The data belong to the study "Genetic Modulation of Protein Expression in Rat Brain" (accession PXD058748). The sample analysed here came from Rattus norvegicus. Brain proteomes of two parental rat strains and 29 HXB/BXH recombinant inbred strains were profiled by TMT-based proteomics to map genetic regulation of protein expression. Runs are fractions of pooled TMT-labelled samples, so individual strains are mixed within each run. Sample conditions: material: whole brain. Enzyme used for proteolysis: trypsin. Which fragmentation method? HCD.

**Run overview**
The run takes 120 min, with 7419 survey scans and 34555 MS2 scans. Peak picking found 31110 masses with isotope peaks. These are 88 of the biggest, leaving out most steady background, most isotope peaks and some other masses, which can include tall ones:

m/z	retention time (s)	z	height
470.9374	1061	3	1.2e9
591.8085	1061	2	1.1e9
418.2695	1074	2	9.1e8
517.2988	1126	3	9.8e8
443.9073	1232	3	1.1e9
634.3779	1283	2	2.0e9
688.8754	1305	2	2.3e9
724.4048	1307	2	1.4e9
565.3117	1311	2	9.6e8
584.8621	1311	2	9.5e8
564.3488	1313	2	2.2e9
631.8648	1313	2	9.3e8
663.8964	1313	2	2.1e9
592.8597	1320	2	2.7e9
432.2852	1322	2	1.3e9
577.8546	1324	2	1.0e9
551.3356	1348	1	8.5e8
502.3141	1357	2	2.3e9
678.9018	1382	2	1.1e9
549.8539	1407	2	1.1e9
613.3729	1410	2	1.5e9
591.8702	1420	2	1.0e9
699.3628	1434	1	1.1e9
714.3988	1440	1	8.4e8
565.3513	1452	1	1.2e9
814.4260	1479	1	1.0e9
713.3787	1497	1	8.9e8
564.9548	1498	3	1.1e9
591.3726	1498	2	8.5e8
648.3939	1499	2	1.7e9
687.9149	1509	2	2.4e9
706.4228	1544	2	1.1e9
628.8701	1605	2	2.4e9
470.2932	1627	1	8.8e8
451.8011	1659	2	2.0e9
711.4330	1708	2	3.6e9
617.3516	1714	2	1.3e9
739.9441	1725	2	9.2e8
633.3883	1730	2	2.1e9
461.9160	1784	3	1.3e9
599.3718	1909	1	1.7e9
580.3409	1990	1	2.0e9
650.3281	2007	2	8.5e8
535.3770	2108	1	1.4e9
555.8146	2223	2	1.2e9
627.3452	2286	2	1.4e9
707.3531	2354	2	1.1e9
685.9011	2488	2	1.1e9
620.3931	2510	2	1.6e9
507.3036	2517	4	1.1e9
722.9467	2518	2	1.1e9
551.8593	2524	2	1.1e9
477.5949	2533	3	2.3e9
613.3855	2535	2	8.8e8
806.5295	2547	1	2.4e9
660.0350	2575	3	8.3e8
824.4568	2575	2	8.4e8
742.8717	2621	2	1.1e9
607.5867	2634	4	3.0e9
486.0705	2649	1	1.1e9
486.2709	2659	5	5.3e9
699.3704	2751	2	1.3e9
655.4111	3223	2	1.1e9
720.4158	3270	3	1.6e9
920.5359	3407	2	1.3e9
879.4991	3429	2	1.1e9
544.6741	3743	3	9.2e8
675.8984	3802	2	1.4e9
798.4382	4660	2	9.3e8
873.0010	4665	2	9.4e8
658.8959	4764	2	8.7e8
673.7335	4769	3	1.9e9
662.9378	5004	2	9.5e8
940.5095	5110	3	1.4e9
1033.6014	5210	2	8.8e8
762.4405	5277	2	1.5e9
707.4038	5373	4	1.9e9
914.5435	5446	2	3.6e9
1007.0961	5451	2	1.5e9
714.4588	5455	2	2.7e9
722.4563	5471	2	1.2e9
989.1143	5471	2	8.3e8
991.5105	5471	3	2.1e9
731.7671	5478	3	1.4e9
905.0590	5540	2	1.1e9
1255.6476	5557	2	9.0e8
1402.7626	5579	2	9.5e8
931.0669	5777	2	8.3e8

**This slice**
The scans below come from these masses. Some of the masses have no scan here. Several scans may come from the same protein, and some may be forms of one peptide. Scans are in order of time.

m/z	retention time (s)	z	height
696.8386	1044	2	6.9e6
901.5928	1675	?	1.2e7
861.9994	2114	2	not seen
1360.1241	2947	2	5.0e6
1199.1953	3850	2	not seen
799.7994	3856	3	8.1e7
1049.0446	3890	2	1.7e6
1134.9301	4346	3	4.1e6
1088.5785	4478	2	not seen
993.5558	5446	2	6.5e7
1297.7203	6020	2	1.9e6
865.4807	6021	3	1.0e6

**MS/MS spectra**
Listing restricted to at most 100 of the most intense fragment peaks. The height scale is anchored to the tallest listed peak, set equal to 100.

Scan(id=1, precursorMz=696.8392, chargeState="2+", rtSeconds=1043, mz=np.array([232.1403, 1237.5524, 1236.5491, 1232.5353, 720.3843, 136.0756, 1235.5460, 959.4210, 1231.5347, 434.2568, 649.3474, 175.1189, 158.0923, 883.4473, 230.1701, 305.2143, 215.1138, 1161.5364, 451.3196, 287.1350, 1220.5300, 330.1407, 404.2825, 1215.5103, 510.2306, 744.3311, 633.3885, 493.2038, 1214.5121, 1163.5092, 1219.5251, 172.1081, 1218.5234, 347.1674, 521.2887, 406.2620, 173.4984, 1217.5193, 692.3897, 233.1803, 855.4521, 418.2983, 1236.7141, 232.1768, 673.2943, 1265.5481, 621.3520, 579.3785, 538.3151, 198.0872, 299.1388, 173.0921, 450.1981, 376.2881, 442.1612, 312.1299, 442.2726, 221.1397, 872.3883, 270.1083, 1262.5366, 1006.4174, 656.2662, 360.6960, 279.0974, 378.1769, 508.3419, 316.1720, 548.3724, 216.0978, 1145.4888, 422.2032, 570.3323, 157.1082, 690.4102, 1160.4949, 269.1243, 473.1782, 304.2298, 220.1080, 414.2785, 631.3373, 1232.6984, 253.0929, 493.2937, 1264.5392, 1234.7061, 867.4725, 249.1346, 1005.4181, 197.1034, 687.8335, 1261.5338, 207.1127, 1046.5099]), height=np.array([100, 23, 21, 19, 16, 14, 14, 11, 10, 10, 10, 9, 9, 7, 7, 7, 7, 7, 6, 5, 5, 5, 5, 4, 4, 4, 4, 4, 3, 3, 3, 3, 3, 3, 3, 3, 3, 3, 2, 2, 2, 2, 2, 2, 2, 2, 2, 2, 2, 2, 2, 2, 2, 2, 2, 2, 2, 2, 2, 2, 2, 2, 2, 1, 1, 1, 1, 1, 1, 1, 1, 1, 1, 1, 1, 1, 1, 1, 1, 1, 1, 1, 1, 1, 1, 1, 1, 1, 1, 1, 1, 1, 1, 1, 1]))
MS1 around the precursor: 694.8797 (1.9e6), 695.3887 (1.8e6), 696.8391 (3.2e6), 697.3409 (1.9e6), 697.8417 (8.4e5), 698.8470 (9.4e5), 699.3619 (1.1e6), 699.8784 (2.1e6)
Match: [TMTpro]-ESQAYYDGR
ID confidence: 99%
Protein: Major prion protein (Prnp, P13852)
What each peak is: y2 at 232.1403; b4 at 720.3843; imm(Y) at 136.0756; y8 at 959.4210; b1 at 434.2568; b3 at 649.3474; y1 at 175.1189; y1-NH3 at 158.0923; b5 at 883.4473; whole tag at 305.2143; y2-NH3 at 215.1138; b7 at 1161.5364; internal SQA at 287.1350; y3-NH3 at 330.1407; y4 at 510.2306; y6 at 744.3311; y4-NH3 at 493.2038; y3 at 347.1674; b2 at 521.2887; a1 at 406.2620; a4 at 692.3897; a5 at 855.4521; y5 at 673.2943; a3 at 621.3520; internal SQ-H2O at 198.0872; internal SQAY at 450.1981; internal YYD at 442.1612; y7 at 872.3883; y5-NH3 at 656.2662; internal YD at 279.0974; internal SQ at 216.0978; y1-H2O at 157.1082; internal SQA-H2O at 269.1243; b3-H2O at 631.3373; a2 at 493.2937; precursor-H2O++ at 687.8335; b6 at 1046.5099

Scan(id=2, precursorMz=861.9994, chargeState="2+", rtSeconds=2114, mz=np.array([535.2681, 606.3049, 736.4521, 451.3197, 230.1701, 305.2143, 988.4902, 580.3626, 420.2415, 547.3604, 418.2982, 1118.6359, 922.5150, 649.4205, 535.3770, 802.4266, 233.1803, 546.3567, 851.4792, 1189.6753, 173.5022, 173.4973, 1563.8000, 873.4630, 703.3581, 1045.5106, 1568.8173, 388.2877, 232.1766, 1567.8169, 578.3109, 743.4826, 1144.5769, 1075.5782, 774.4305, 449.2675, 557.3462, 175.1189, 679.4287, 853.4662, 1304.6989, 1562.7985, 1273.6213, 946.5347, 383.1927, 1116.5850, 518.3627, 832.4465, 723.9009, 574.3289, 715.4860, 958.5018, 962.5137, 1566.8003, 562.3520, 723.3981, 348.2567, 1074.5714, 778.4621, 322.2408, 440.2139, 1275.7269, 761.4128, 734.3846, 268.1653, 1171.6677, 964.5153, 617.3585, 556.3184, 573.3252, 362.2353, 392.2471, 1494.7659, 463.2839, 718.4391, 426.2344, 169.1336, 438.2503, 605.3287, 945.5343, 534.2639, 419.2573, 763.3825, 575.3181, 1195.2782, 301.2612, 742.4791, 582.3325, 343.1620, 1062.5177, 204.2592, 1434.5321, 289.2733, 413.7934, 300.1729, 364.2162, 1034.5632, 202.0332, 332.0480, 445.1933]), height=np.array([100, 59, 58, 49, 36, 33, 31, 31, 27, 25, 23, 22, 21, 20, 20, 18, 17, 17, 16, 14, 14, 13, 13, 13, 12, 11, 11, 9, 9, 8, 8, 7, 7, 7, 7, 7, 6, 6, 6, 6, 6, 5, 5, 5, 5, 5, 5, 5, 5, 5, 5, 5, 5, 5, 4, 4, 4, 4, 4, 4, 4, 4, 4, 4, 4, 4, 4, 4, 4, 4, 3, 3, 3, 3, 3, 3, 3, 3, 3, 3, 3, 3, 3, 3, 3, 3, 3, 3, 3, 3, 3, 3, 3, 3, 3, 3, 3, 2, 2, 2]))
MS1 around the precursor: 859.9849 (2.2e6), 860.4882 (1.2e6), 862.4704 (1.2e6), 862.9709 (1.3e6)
Match: [TMTpro]-GSPASGALEPTK[TMTpro]
ID confidence: 90%
Protein: Breakpoint cluster region protein (Bcr, F1LXF1)
What each peak is: y1 at 451.3197; whole tag at 305.2143; y3 at 649.4205; b2 at 449.2675; b7 at 832.4465; b9 at 1074.5714; y4 at 778.4621; b6 at 761.4128; b4 at 617.3585; b1 at 362.2353; b8 at 945.5343
Likely co-fragmented peptide: [TMTpro]-DDAPVADGVEK[TMTpro] (2+), giving b2 at 535.2681; y2 at 580.3626; b3 at 606.3049; y3 at 679.4287; b4 at 703.3581; y4 at 736.4521; b5 at 802.4266; y5 at 851.4792; b6 at 873.4630; y6 at 922.5150; b7 at 988.4902; b8 at 1045.5106; y8 at 1118.6359; b9 at 1144.5769; y9 at 1189.6753; b10 at 1273.6213; y10 at 1304.6989

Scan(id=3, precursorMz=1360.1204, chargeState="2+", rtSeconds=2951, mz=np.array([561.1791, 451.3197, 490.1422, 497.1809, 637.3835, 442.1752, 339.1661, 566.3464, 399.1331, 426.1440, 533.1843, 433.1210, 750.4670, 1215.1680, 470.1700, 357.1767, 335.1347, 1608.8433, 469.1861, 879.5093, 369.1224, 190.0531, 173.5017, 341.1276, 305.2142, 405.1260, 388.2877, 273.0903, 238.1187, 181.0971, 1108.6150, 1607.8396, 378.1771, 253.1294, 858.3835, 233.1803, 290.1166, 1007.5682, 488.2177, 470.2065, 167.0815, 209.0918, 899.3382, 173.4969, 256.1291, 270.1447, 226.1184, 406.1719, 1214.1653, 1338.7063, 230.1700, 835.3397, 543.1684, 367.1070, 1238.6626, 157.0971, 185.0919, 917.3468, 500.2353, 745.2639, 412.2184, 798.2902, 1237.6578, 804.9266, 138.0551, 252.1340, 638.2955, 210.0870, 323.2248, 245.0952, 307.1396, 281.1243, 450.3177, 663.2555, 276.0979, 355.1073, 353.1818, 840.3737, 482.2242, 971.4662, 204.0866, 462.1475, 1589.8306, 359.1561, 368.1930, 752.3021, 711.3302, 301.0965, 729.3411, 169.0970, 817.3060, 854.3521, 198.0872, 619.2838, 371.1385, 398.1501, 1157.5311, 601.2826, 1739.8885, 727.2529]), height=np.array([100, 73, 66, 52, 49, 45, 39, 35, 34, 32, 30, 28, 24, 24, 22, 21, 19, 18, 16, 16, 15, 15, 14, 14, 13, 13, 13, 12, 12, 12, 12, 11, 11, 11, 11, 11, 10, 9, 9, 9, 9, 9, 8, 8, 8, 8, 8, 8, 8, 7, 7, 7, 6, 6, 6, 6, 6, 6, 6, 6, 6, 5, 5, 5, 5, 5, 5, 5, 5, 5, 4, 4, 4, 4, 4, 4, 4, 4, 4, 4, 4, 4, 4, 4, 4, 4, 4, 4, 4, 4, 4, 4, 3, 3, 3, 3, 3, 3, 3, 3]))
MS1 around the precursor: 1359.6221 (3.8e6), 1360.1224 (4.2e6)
Match: [Acetyl]-M[Oxidation]MC[Carbamidomethyl]GAPSATM[Oxidation]PATTETQEIADK[TMTpro]
ID confidence: 70%
Next best: [Acetyl]-M[Oxidation]M[Oxidation]C[Carbamidomethyl]GAPSATMPATTETQEIADK[TMTpro], probability 20%; [Acetyl]-MM[Oxidation]C[Carbamidomethyl]GAPSATM[Oxidation]PATTETQEIADK[TMTpro], probability 5%
These differ only in where the modification sits.
Protein: Cystatin-B (Cstb, P01041)
What each peak is, taking the likeliest candidate: y1 at 451.3197; y3 at 637.3835; y2 at 566.3464; y4 at 750.4670; internal PSAT at 357.1767; y12 isotope at 1608.8433; y5 at 879.5093; b1 at 190.0531; whole tag at 305.2142; internal APS-H2O at 238.1187; y7 at 1108.6150; y12 at 1607.8396; y6 at 1007.5682; internal APS at 256.1291; internal PAT at 270.1447; internal GAP at 226.1184; y9 at 1338.7063; y8 isotope at 1238.6626; internal PATTE at 500.2353; y8 at 1237.6578; internal PAT-H2O at 252.1340; y12-H2O at 1589.8306; internal ETQ at 359.1561; internal PATTET at 601.2826

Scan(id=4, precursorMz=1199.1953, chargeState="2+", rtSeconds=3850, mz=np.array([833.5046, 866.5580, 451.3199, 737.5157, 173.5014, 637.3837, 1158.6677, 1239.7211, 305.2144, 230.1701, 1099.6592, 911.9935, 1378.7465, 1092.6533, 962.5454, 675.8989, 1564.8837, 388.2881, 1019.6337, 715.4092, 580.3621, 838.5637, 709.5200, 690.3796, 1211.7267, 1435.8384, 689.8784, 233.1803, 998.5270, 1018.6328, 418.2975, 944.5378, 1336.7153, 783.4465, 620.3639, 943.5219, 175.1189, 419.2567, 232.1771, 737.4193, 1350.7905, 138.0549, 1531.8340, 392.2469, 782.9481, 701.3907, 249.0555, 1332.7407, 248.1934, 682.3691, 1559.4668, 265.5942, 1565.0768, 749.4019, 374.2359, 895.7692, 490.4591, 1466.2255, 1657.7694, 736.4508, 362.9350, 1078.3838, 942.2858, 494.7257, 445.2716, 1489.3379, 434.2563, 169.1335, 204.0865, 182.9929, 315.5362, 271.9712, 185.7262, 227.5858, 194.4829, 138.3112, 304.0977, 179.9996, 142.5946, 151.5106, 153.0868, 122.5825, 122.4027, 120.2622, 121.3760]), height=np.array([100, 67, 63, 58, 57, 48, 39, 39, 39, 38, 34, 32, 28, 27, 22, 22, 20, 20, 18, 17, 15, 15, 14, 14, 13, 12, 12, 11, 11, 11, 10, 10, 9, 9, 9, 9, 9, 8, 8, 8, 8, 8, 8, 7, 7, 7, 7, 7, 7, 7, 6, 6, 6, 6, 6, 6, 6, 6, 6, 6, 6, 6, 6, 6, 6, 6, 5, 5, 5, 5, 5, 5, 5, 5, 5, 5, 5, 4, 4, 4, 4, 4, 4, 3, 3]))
Match: [TMTpro]-K[TMTpro]EPEFPVEPVGEK[TMTpro]
ID confidence: 99%
Protein: Rho-associated protein kinase 2 (Rock2, Q62868)
What each peak is: y5 at 833.5046; b2 at 866.5580; y1 at 451.3199; b1 at 737.5157; y3 at 637.3837; y8 at 1158.6677; b5 at 1239.7211; whole tag at 305.2144; b4 at 1092.6533; y6 at 962.5454; b8 at 1564.8837; y2 at 580.3621; a2 at 838.5637; a1 at 709.5200; a5 at 1211.7267; b7 at 1435.8384; y6-H2O at 944.5378; b8++ isotope at 783.4465; y11 at 1531.8340; b8++ at 782.9481; y4 at 736.4508

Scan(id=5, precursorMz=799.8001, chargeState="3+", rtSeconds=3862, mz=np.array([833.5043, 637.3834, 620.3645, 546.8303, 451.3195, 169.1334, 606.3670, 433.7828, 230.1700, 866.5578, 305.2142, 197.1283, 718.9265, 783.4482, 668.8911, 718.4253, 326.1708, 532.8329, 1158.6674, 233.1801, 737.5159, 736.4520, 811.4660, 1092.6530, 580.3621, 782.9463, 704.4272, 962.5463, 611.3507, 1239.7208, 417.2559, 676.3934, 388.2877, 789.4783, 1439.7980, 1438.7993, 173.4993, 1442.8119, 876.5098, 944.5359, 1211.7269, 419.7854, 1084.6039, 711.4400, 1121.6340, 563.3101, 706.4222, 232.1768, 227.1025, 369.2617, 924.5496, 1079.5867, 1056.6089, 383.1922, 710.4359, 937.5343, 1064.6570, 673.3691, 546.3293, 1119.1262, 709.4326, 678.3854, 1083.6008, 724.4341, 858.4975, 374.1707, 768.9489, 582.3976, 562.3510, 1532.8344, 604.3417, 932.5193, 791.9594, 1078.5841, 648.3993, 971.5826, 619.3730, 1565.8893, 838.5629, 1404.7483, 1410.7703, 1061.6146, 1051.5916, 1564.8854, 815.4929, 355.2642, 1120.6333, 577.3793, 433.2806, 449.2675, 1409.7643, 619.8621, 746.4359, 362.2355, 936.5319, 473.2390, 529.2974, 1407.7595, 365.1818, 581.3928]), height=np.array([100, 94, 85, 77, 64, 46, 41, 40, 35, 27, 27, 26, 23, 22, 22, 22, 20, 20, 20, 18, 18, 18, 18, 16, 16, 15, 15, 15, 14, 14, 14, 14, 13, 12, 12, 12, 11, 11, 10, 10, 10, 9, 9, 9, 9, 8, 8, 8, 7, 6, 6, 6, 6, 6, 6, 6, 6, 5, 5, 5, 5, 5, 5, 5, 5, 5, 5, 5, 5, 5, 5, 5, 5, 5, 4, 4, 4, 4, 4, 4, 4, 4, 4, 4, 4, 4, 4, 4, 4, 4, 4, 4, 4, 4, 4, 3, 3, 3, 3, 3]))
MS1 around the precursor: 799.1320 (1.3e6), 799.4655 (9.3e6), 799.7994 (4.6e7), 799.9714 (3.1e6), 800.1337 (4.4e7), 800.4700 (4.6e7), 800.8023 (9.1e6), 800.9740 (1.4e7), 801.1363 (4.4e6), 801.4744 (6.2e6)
The same neutral mass as scan 4, in a different charge state and at about the same time. Recurring here: scan 4's b8++, y1, y2, y3, y4, y5, y6 and y8.
Match: [TMTpro]-K[TMTpro]EPEFPVEPVGEK[TMTpro]
ID confidence: 99%
Protein: Rho-associated protein kinase 2 (Rock2, Q62868)
What each peak is: y5 at 833.5043; y3 at 637.3834; b5++ at 620.3645; b4++ at 546.8303; y1 at 451.3195; internal PV-CO at 169.1334; b2++ at 433.7828; b2 at 866.5578; whole tag at 305.2142; internal PV at 197.1283; b7++ isotope at 718.9265; b8++ isotope at 783.4482; b6++ at 668.8911; b7++ at 718.4253; internal PVE at 326.1708; y8 at 1158.6674; b1 at 737.5159; y4 at 736.4520; b4 at 1092.6530; y2 at 580.3621; b8++ at 782.9463; y6 at 962.5463; b5 at 1239.7208; y5++ at 417.2559; y6-H2O at 944.5359; a5 at 1211.7269; internal EP at 227.1025; b1++ at 369.2617; internal EPVG at 383.1922; a4 at 1064.6570; internal PEF at 374.1707; y2-H2O at 562.3510; y3-H2O at 619.3730; b8 isotope at 1565.8893; a2 at 838.5629; y7 at 1061.6146; b8 at 1564.8854; y5-H2O at 815.4929; internal EFPV at 473.2390

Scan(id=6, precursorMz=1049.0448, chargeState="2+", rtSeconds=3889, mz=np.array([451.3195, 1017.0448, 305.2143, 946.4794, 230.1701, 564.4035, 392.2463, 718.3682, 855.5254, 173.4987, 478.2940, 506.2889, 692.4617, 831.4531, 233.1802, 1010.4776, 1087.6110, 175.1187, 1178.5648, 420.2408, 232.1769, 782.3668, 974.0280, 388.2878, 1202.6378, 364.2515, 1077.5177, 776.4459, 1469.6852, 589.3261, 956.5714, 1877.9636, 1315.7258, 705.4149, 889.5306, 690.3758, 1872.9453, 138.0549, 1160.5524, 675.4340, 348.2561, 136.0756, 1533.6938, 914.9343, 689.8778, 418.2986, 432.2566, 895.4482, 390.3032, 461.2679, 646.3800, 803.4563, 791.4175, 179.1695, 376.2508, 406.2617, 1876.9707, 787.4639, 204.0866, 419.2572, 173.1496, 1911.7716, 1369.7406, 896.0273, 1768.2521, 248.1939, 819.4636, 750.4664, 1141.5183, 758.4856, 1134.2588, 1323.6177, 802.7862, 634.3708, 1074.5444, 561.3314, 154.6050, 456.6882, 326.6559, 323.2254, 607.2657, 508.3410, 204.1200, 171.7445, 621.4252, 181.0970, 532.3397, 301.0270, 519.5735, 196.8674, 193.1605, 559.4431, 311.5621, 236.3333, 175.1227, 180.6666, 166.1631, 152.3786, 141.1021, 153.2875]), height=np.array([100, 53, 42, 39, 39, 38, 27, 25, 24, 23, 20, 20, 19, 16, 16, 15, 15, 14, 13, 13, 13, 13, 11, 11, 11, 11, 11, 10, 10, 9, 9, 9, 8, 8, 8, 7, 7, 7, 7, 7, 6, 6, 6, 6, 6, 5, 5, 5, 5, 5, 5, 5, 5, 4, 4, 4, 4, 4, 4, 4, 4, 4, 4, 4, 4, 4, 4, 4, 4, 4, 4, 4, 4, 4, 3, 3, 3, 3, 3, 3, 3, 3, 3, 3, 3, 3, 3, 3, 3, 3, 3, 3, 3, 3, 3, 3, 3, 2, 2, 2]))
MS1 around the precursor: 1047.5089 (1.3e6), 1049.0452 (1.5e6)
Match: [TMTpro]-SNM[Oxidation]EIDMTYQLK[TMTpro]
ID confidence: 99%
Protein: Rho-associated protein kinase 2 (Rock2, Q62868)
What each peak is: y1 at 451.3195; precursor-CH4SO++ at 1017.0448; whole tag at 305.2143; b6-CH4SO at 946.4794; y2 at 564.4035; b1 at 392.2463; b4-CH4SO at 718.3682; y4 at 855.5254; a2 at 478.2940; b2 at 506.2889; y3 at 692.4617; b5-CH4SO at 831.4531; b6 at 1010.4776; y6 at 1087.6110; b8-CH4SO at 1178.5648; b4 at 782.3668; y7 at 1202.6378; a1 at 364.2515; b7-CH4SO at 1077.5177; b10-CH4SO at 1469.6852; b3-CH4SO at 589.3261; y5 at 956.5714; y8 at 1315.7258; y3-NH3 at 675.4340; imm(Y) at 136.0756; b10 at 1533.6938; b5 at 895.4482; b7 at 1141.5183

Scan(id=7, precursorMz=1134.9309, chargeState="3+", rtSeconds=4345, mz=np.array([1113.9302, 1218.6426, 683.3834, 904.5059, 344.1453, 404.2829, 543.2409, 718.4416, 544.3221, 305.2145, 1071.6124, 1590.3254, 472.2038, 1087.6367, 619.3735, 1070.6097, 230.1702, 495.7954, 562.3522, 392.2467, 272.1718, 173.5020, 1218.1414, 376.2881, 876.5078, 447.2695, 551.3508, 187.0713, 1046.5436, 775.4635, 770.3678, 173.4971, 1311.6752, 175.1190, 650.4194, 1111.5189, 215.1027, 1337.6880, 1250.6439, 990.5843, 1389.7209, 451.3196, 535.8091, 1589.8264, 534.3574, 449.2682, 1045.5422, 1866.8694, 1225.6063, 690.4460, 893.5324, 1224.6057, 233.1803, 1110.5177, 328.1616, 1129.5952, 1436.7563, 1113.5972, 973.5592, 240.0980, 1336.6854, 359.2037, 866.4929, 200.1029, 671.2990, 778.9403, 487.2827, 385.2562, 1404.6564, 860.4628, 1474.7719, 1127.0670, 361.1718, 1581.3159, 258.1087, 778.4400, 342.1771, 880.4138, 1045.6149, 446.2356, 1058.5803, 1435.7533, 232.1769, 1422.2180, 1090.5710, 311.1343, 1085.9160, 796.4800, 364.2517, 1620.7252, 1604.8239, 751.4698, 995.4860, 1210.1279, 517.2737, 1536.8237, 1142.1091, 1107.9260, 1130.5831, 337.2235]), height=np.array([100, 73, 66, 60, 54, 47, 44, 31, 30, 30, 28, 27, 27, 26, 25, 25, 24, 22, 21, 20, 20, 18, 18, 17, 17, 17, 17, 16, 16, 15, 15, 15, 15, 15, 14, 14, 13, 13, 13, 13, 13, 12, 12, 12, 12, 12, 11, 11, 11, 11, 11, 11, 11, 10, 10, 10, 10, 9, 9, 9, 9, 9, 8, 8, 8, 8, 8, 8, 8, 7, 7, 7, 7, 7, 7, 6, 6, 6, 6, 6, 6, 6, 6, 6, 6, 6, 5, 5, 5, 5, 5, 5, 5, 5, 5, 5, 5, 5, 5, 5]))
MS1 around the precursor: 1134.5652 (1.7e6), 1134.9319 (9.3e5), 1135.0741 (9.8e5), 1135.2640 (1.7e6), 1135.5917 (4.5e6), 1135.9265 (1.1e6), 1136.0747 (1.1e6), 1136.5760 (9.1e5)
Match: [TMTpro]-SGLGVGEPGPLGGSGAGESQM[Oxidation]GLPPPPASLRPR
ID confidence: 90%
Protein: PDZ domain-containing protein GIPC1 (Gipc1, Q9Z254)
What each peak is: b7 at 904.5059; b5 at 718.4416; y10++ at 544.3221; whole tag at 305.2145; y10-NH3 isotope at 1071.6124; y10 at 1087.6367; b4 at 619.3735; y10-NH3 at 1070.6097; y9++ at 495.7954; b3 at 562.3522; b1 at 392.2467; y2 at 272.1718; y8-NH3 at 876.5078; y8++ at 447.2695; b6 at 775.4635; y1 at 175.1190; y9 at 990.5843; y10-NH3++ at 535.8091; a3 at 534.3574; b2 at 449.2682; a5 at 690.4460; y8 at 893.5324; precursor-CH4SO+++ at 1113.5972; y9-NH3 at 973.5592; internal AGE-H2O at 240.0980; y9-NH3++ at 487.2827; internal AGE at 258.1087; b9 at 1058.5803; y7 at 796.4800; a1 at 364.2517

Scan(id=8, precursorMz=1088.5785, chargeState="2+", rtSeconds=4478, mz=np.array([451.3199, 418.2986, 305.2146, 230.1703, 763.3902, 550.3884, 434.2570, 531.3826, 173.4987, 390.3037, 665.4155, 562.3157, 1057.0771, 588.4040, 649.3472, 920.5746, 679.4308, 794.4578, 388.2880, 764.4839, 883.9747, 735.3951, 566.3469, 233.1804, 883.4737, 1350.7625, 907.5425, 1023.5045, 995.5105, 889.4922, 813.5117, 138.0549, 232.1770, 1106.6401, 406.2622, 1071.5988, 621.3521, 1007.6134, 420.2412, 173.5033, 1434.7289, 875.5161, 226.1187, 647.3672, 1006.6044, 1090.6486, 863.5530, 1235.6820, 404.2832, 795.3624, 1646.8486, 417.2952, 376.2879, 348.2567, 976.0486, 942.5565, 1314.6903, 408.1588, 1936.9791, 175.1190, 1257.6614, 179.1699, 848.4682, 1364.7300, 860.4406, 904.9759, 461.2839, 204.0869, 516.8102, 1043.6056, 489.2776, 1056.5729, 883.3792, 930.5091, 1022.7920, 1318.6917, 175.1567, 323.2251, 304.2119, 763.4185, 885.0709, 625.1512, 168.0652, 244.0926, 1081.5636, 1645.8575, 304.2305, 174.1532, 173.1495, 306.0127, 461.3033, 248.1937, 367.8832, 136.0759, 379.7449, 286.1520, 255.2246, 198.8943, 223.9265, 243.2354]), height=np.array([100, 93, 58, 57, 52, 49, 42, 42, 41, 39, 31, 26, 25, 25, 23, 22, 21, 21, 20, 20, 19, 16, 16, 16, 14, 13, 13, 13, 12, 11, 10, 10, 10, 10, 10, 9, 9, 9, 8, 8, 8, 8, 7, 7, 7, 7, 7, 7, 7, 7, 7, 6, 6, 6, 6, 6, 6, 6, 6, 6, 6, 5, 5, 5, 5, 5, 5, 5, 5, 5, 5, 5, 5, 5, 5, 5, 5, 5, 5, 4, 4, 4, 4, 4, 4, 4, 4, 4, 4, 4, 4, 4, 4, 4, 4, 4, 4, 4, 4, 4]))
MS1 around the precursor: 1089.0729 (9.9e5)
Match: [TMTpro]-EQSNPYM[Oxidation]VLDIDK[TMTpro]
ID confidence: 99%
Protein: Rho-associated protein kinase 2 (Rock2, Q62868)
What each peak is: y1 at 451.3199; whole tag at 305.2146; b4 at 763.3902; b1 at 434.2570; b2 at 562.3157; b3 at 649.3472; y3 at 679.4308; y4 at 794.4578; a4 at 735.3951; y2 at 566.3469; y5 at 907.5425; b6 at 1023.5045; a6 at 995.5105; a1 at 406.2622; a3 at 621.3521; y6 isotope at 1007.6134; y6 at 1006.6044; internal PYM[Oxidation] at 408.1588; b5 at 860.4406; precursor-CH4SO++ at 1056.5729; b9-CH4SO at 1318.6917; imm(Y) at 136.0759

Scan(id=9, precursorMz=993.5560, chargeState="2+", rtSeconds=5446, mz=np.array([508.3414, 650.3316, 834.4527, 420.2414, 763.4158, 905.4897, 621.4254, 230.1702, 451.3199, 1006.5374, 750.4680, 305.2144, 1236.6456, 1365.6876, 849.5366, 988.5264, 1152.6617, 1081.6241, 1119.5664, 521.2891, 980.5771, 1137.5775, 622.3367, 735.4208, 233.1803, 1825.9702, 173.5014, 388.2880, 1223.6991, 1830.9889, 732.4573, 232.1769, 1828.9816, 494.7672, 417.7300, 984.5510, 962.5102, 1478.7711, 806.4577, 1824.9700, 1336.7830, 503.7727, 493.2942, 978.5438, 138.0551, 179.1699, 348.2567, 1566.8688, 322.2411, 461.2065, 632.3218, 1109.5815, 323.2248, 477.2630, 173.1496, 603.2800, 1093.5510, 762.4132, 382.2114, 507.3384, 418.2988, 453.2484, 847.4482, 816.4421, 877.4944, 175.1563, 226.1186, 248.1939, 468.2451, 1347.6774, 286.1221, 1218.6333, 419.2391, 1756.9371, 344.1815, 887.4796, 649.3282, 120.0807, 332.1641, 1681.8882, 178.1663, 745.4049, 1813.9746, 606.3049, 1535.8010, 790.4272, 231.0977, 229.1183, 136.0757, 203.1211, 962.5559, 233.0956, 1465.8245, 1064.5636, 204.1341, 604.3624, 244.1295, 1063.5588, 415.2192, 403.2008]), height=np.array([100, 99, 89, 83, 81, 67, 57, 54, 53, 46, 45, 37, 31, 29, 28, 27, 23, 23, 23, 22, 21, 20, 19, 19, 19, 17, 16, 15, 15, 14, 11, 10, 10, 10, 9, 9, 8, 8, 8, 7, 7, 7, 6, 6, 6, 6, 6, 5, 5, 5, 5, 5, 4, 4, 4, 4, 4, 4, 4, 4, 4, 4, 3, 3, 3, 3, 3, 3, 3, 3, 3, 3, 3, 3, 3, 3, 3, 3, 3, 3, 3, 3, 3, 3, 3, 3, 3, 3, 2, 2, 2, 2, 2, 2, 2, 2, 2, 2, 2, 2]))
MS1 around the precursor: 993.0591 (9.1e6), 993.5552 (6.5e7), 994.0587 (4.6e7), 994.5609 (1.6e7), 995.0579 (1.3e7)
Match: [TMTpro]-DTELAATMVELGK[TMTpro]
ID confidence: 99%
Protein: PDZ domain-containing protein GIPC1 (Gipc1, Q9Z254)
What each peak is: y2 at 508.3414; b3 at 650.3316; b5 at 834.4527; b1 at 420.2414; b4 at 763.4158; b6 at 905.4897; y3 at 621.4254; y1 at 451.3199; b7 at 1006.5374; y4 at 750.4680; whole tag at 305.2144; b9 at 1236.6456; b10 at 1365.6876; y5 at 849.5366; b7-H2O at 988.5264; y8 at 1152.6617; y7 at 1081.6241; b8-H2O at 1119.5664; b2 at 521.2891; y6 at 980.5771; b8 at 1137.5775; a3 at 622.3367; a4 at 735.4208; y9 at 1223.6991; y4-H2O at 732.4573; precursor-H2O++ at 984.5510; b11 at 1478.7711; a5 at 806.4577; y10 at 1336.7830; a2 at 493.2942; a7 at 978.5438; y12 at 1566.8688; internal TMVE at 461.2065; b3-H2O at 632.3218; a8 at 1109.5815; b5-H2O at 816.4421; a6 at 877.4944; internal AAT-H2O at 226.1186; b10-H2O at 1347.6774; b9-H2O at 1218.6333; internal TEL at 344.1815; b6-H2O at 887.4796; internal TMV at 332.1641; b4-H2O at 745.4049; b12 at 1535.8010; internal TE at 231.0977; internal VE at 229.1183; internal TM at 233.0956; y11 at 1465.8245; internal AAT at 244.1295; internal TELA at 415.2192; internal ATMV at 403.2008

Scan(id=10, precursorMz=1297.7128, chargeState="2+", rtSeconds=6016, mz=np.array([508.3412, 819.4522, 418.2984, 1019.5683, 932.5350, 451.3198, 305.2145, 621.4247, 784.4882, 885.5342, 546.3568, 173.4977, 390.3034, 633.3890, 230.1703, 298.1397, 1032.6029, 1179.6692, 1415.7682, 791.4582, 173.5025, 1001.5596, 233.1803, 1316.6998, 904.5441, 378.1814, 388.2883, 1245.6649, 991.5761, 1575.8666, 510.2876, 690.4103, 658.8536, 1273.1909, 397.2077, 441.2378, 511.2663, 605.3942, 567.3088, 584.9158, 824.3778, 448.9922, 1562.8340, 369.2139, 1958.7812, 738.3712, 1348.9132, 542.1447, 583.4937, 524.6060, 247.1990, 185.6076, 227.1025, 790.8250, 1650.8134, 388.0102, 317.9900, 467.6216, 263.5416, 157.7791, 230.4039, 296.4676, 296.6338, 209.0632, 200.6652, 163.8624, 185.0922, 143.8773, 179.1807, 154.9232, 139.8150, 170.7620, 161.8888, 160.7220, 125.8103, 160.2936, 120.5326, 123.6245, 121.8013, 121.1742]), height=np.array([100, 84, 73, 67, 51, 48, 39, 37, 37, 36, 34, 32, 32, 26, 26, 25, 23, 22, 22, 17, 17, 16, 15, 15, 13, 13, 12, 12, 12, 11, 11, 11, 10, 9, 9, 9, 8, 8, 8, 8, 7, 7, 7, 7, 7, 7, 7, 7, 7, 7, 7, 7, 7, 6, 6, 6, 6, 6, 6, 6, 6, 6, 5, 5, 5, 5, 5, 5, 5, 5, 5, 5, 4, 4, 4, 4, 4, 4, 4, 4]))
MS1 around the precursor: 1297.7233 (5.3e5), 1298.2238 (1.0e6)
Match: [TMTpro]-LQSGELSPEAVFFTYLGK[TMTpro]
ID confidence: 90%
Protein: Fatty-acid amide hydrolase 1 (Faah, P97612)
What each peak is: y2 at 508.3412; b5 at 819.4522; b1 at 418.2984; b7 at 1019.5683; b6 at 932.5350; y1 at 451.3198; whole tag at 305.2145; y3 at 621.4247; y4 at 784.4882; y5 at 885.5342; b2 at 546.3568; a1 at 390.3034; b3 at 633.3890; internal PEA at 298.1397; y6 at 1032.6029; y7 at 1179.6692; b11 at 1415.7682; a5 at 791.4582; b7-H2O at 1001.5596; b10 at 1316.6998; a6 at 904.5441; b9 at 1245.6649; a7 at 991.5761; y11 at 1575.8666; b4 at 690.4103; internal PEAV at 397.2077; a3 at 605.3942; b12 at 1562.8340; internal PE at 227.1025; internal SP at 185.0922

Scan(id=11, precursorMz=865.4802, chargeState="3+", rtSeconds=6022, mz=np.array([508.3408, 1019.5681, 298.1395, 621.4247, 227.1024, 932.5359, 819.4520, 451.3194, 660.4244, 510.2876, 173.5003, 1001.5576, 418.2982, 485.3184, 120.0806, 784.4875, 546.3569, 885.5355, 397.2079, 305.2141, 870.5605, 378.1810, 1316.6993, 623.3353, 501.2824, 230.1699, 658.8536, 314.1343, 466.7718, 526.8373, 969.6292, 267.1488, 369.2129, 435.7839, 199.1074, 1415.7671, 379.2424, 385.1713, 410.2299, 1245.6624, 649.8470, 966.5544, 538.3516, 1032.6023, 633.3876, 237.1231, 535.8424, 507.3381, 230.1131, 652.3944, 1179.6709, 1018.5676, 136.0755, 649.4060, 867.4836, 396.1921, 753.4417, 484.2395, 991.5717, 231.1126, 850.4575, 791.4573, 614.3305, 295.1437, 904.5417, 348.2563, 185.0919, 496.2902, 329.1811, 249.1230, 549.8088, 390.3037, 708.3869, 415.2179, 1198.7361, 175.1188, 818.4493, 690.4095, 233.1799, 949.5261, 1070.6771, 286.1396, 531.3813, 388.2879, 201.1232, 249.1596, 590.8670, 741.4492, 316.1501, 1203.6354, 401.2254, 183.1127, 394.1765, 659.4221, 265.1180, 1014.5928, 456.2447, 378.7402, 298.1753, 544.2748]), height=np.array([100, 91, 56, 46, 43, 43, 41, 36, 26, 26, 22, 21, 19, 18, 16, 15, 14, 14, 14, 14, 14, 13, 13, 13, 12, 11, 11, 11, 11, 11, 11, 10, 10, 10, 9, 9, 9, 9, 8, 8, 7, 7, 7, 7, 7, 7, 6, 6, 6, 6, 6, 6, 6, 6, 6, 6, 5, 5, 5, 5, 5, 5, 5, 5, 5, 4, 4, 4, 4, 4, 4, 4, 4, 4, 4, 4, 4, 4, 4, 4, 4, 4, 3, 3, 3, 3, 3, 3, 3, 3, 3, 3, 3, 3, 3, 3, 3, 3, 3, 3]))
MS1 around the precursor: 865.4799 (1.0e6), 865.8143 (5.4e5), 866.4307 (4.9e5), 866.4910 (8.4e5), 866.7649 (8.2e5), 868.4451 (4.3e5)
Same neutral mass as scan 10, in a different charge state and at about the same time. Shared peaks include scan 10's b11, y1, y2, y3, y4, y5, y6 and y7.
Match: [TMTpro]-LQSGELSPEAVFFTYLGK[TMTpro]
ID confidence: 99%
Protein: Fatty-acid amide hydrolase 1 (Faah, P97612)
What each peak is: y2 at 508.3408; b7 at 1019.5681; internal PEA at 298.1395; y3 at 621.4247; internal PE at 227.1024; b6 at 932.5359; b5 at 819.4520; y1 at 451.3194; b7-H2O at 1001.5576; b1 at 418.2982; imm(F) at 120.0806; y4 at 784.4875; b2 at 546.3569; y5 at 885.5355; internal PEAV at 397.2079; whole tag at 305.2141; internal FFT-H2O at 378.1810; b10 at 1316.6993; internal SPE at 314.1343; internal FF-CO at 267.1488; internal PE-CO at 199.1074; b11 at 1415.7671; internal SPEA at 385.1713; b9 at 1245.6624; y6 at 1032.6023; b3 at 633.3876; internal TY-CO at 237.1231; y7 at 1179.6709; imm(Y) at 136.0755; internal FFT at 396.1921; a7 at 991.5717; internal FT-H2O at 231.1126; a5 at 791.4573; internal FF at 295.1437; a6 at 904.5417; internal SP at 185.0919; internal FT at 249.1230; a1 at 390.3037; b4 at 690.4095; internal LS at 201.1232; internal LS-H2O at 183.1127; internal TY at 265.1180; y6-H2O at 1014.5928; internal LSP at 298.1753; internal PEAVF at 544.2748

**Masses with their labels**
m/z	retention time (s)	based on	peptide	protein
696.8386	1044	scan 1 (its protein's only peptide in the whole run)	[TMTpro]-ESQAYYDGR	Prnp (rests on one peptide)
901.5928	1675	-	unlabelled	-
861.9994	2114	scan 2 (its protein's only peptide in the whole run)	[TMTpro]-GSPASGALEPTK[TMTpro]	Bcr (rests on one peptide)
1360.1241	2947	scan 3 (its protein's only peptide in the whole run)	[Acetyl]-M[Oxidation]MC[Carbamidomethyl]GAPSATM[Oxidation]PATTETQEIADK[TMTpro] (site uncertain)	Cstb (rests on one peptide)
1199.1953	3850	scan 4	[TMTpro]-K[TMTpro]EPEFPVEPVGEK[TMTpro]	Rock2
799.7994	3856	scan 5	[TMTpro]-K[TMTpro]EPEFPVEPVGEK[TMTpro]	Rock2
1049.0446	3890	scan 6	[TMTpro]-SNM[Oxidation]EIDMTYQLK[TMTpro]	Rock2
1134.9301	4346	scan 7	[TMTpro]-SGLGVGEPGPLGGSGAGESQM[Oxidation]GLPPPPASLRPR	Gipc1
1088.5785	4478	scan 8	[TMTpro]-EQSNPYM[Oxidation]VLDIDK[TMTpro]	Rock2
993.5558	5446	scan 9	[TMTpro]-DTELAATMVELGK[TMTpro]	Gipc1
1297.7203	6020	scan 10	[TMTpro]-LQSGELSPEAVFFTYLGK[TMTpro]	Faah
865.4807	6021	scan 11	[TMTpro]-LQSGELSPEAVFFTYLGK[TMTpro]	Faah

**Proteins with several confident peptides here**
- Scans 4, 5, 6 and 8: 3 peptides of Rho-associated protein kinase 2 (Rock2, Q62868). These scans cover residues 684-695, 1192-1204 and 1240-1252 of its 1388 residues.
- Scans 7 and 9: 2 peptides of PDZ domain-containing protein GIPC1 (Gipc1, Q9Z254). These scans cover residues 25-57 and 280-292 of its 333 residues.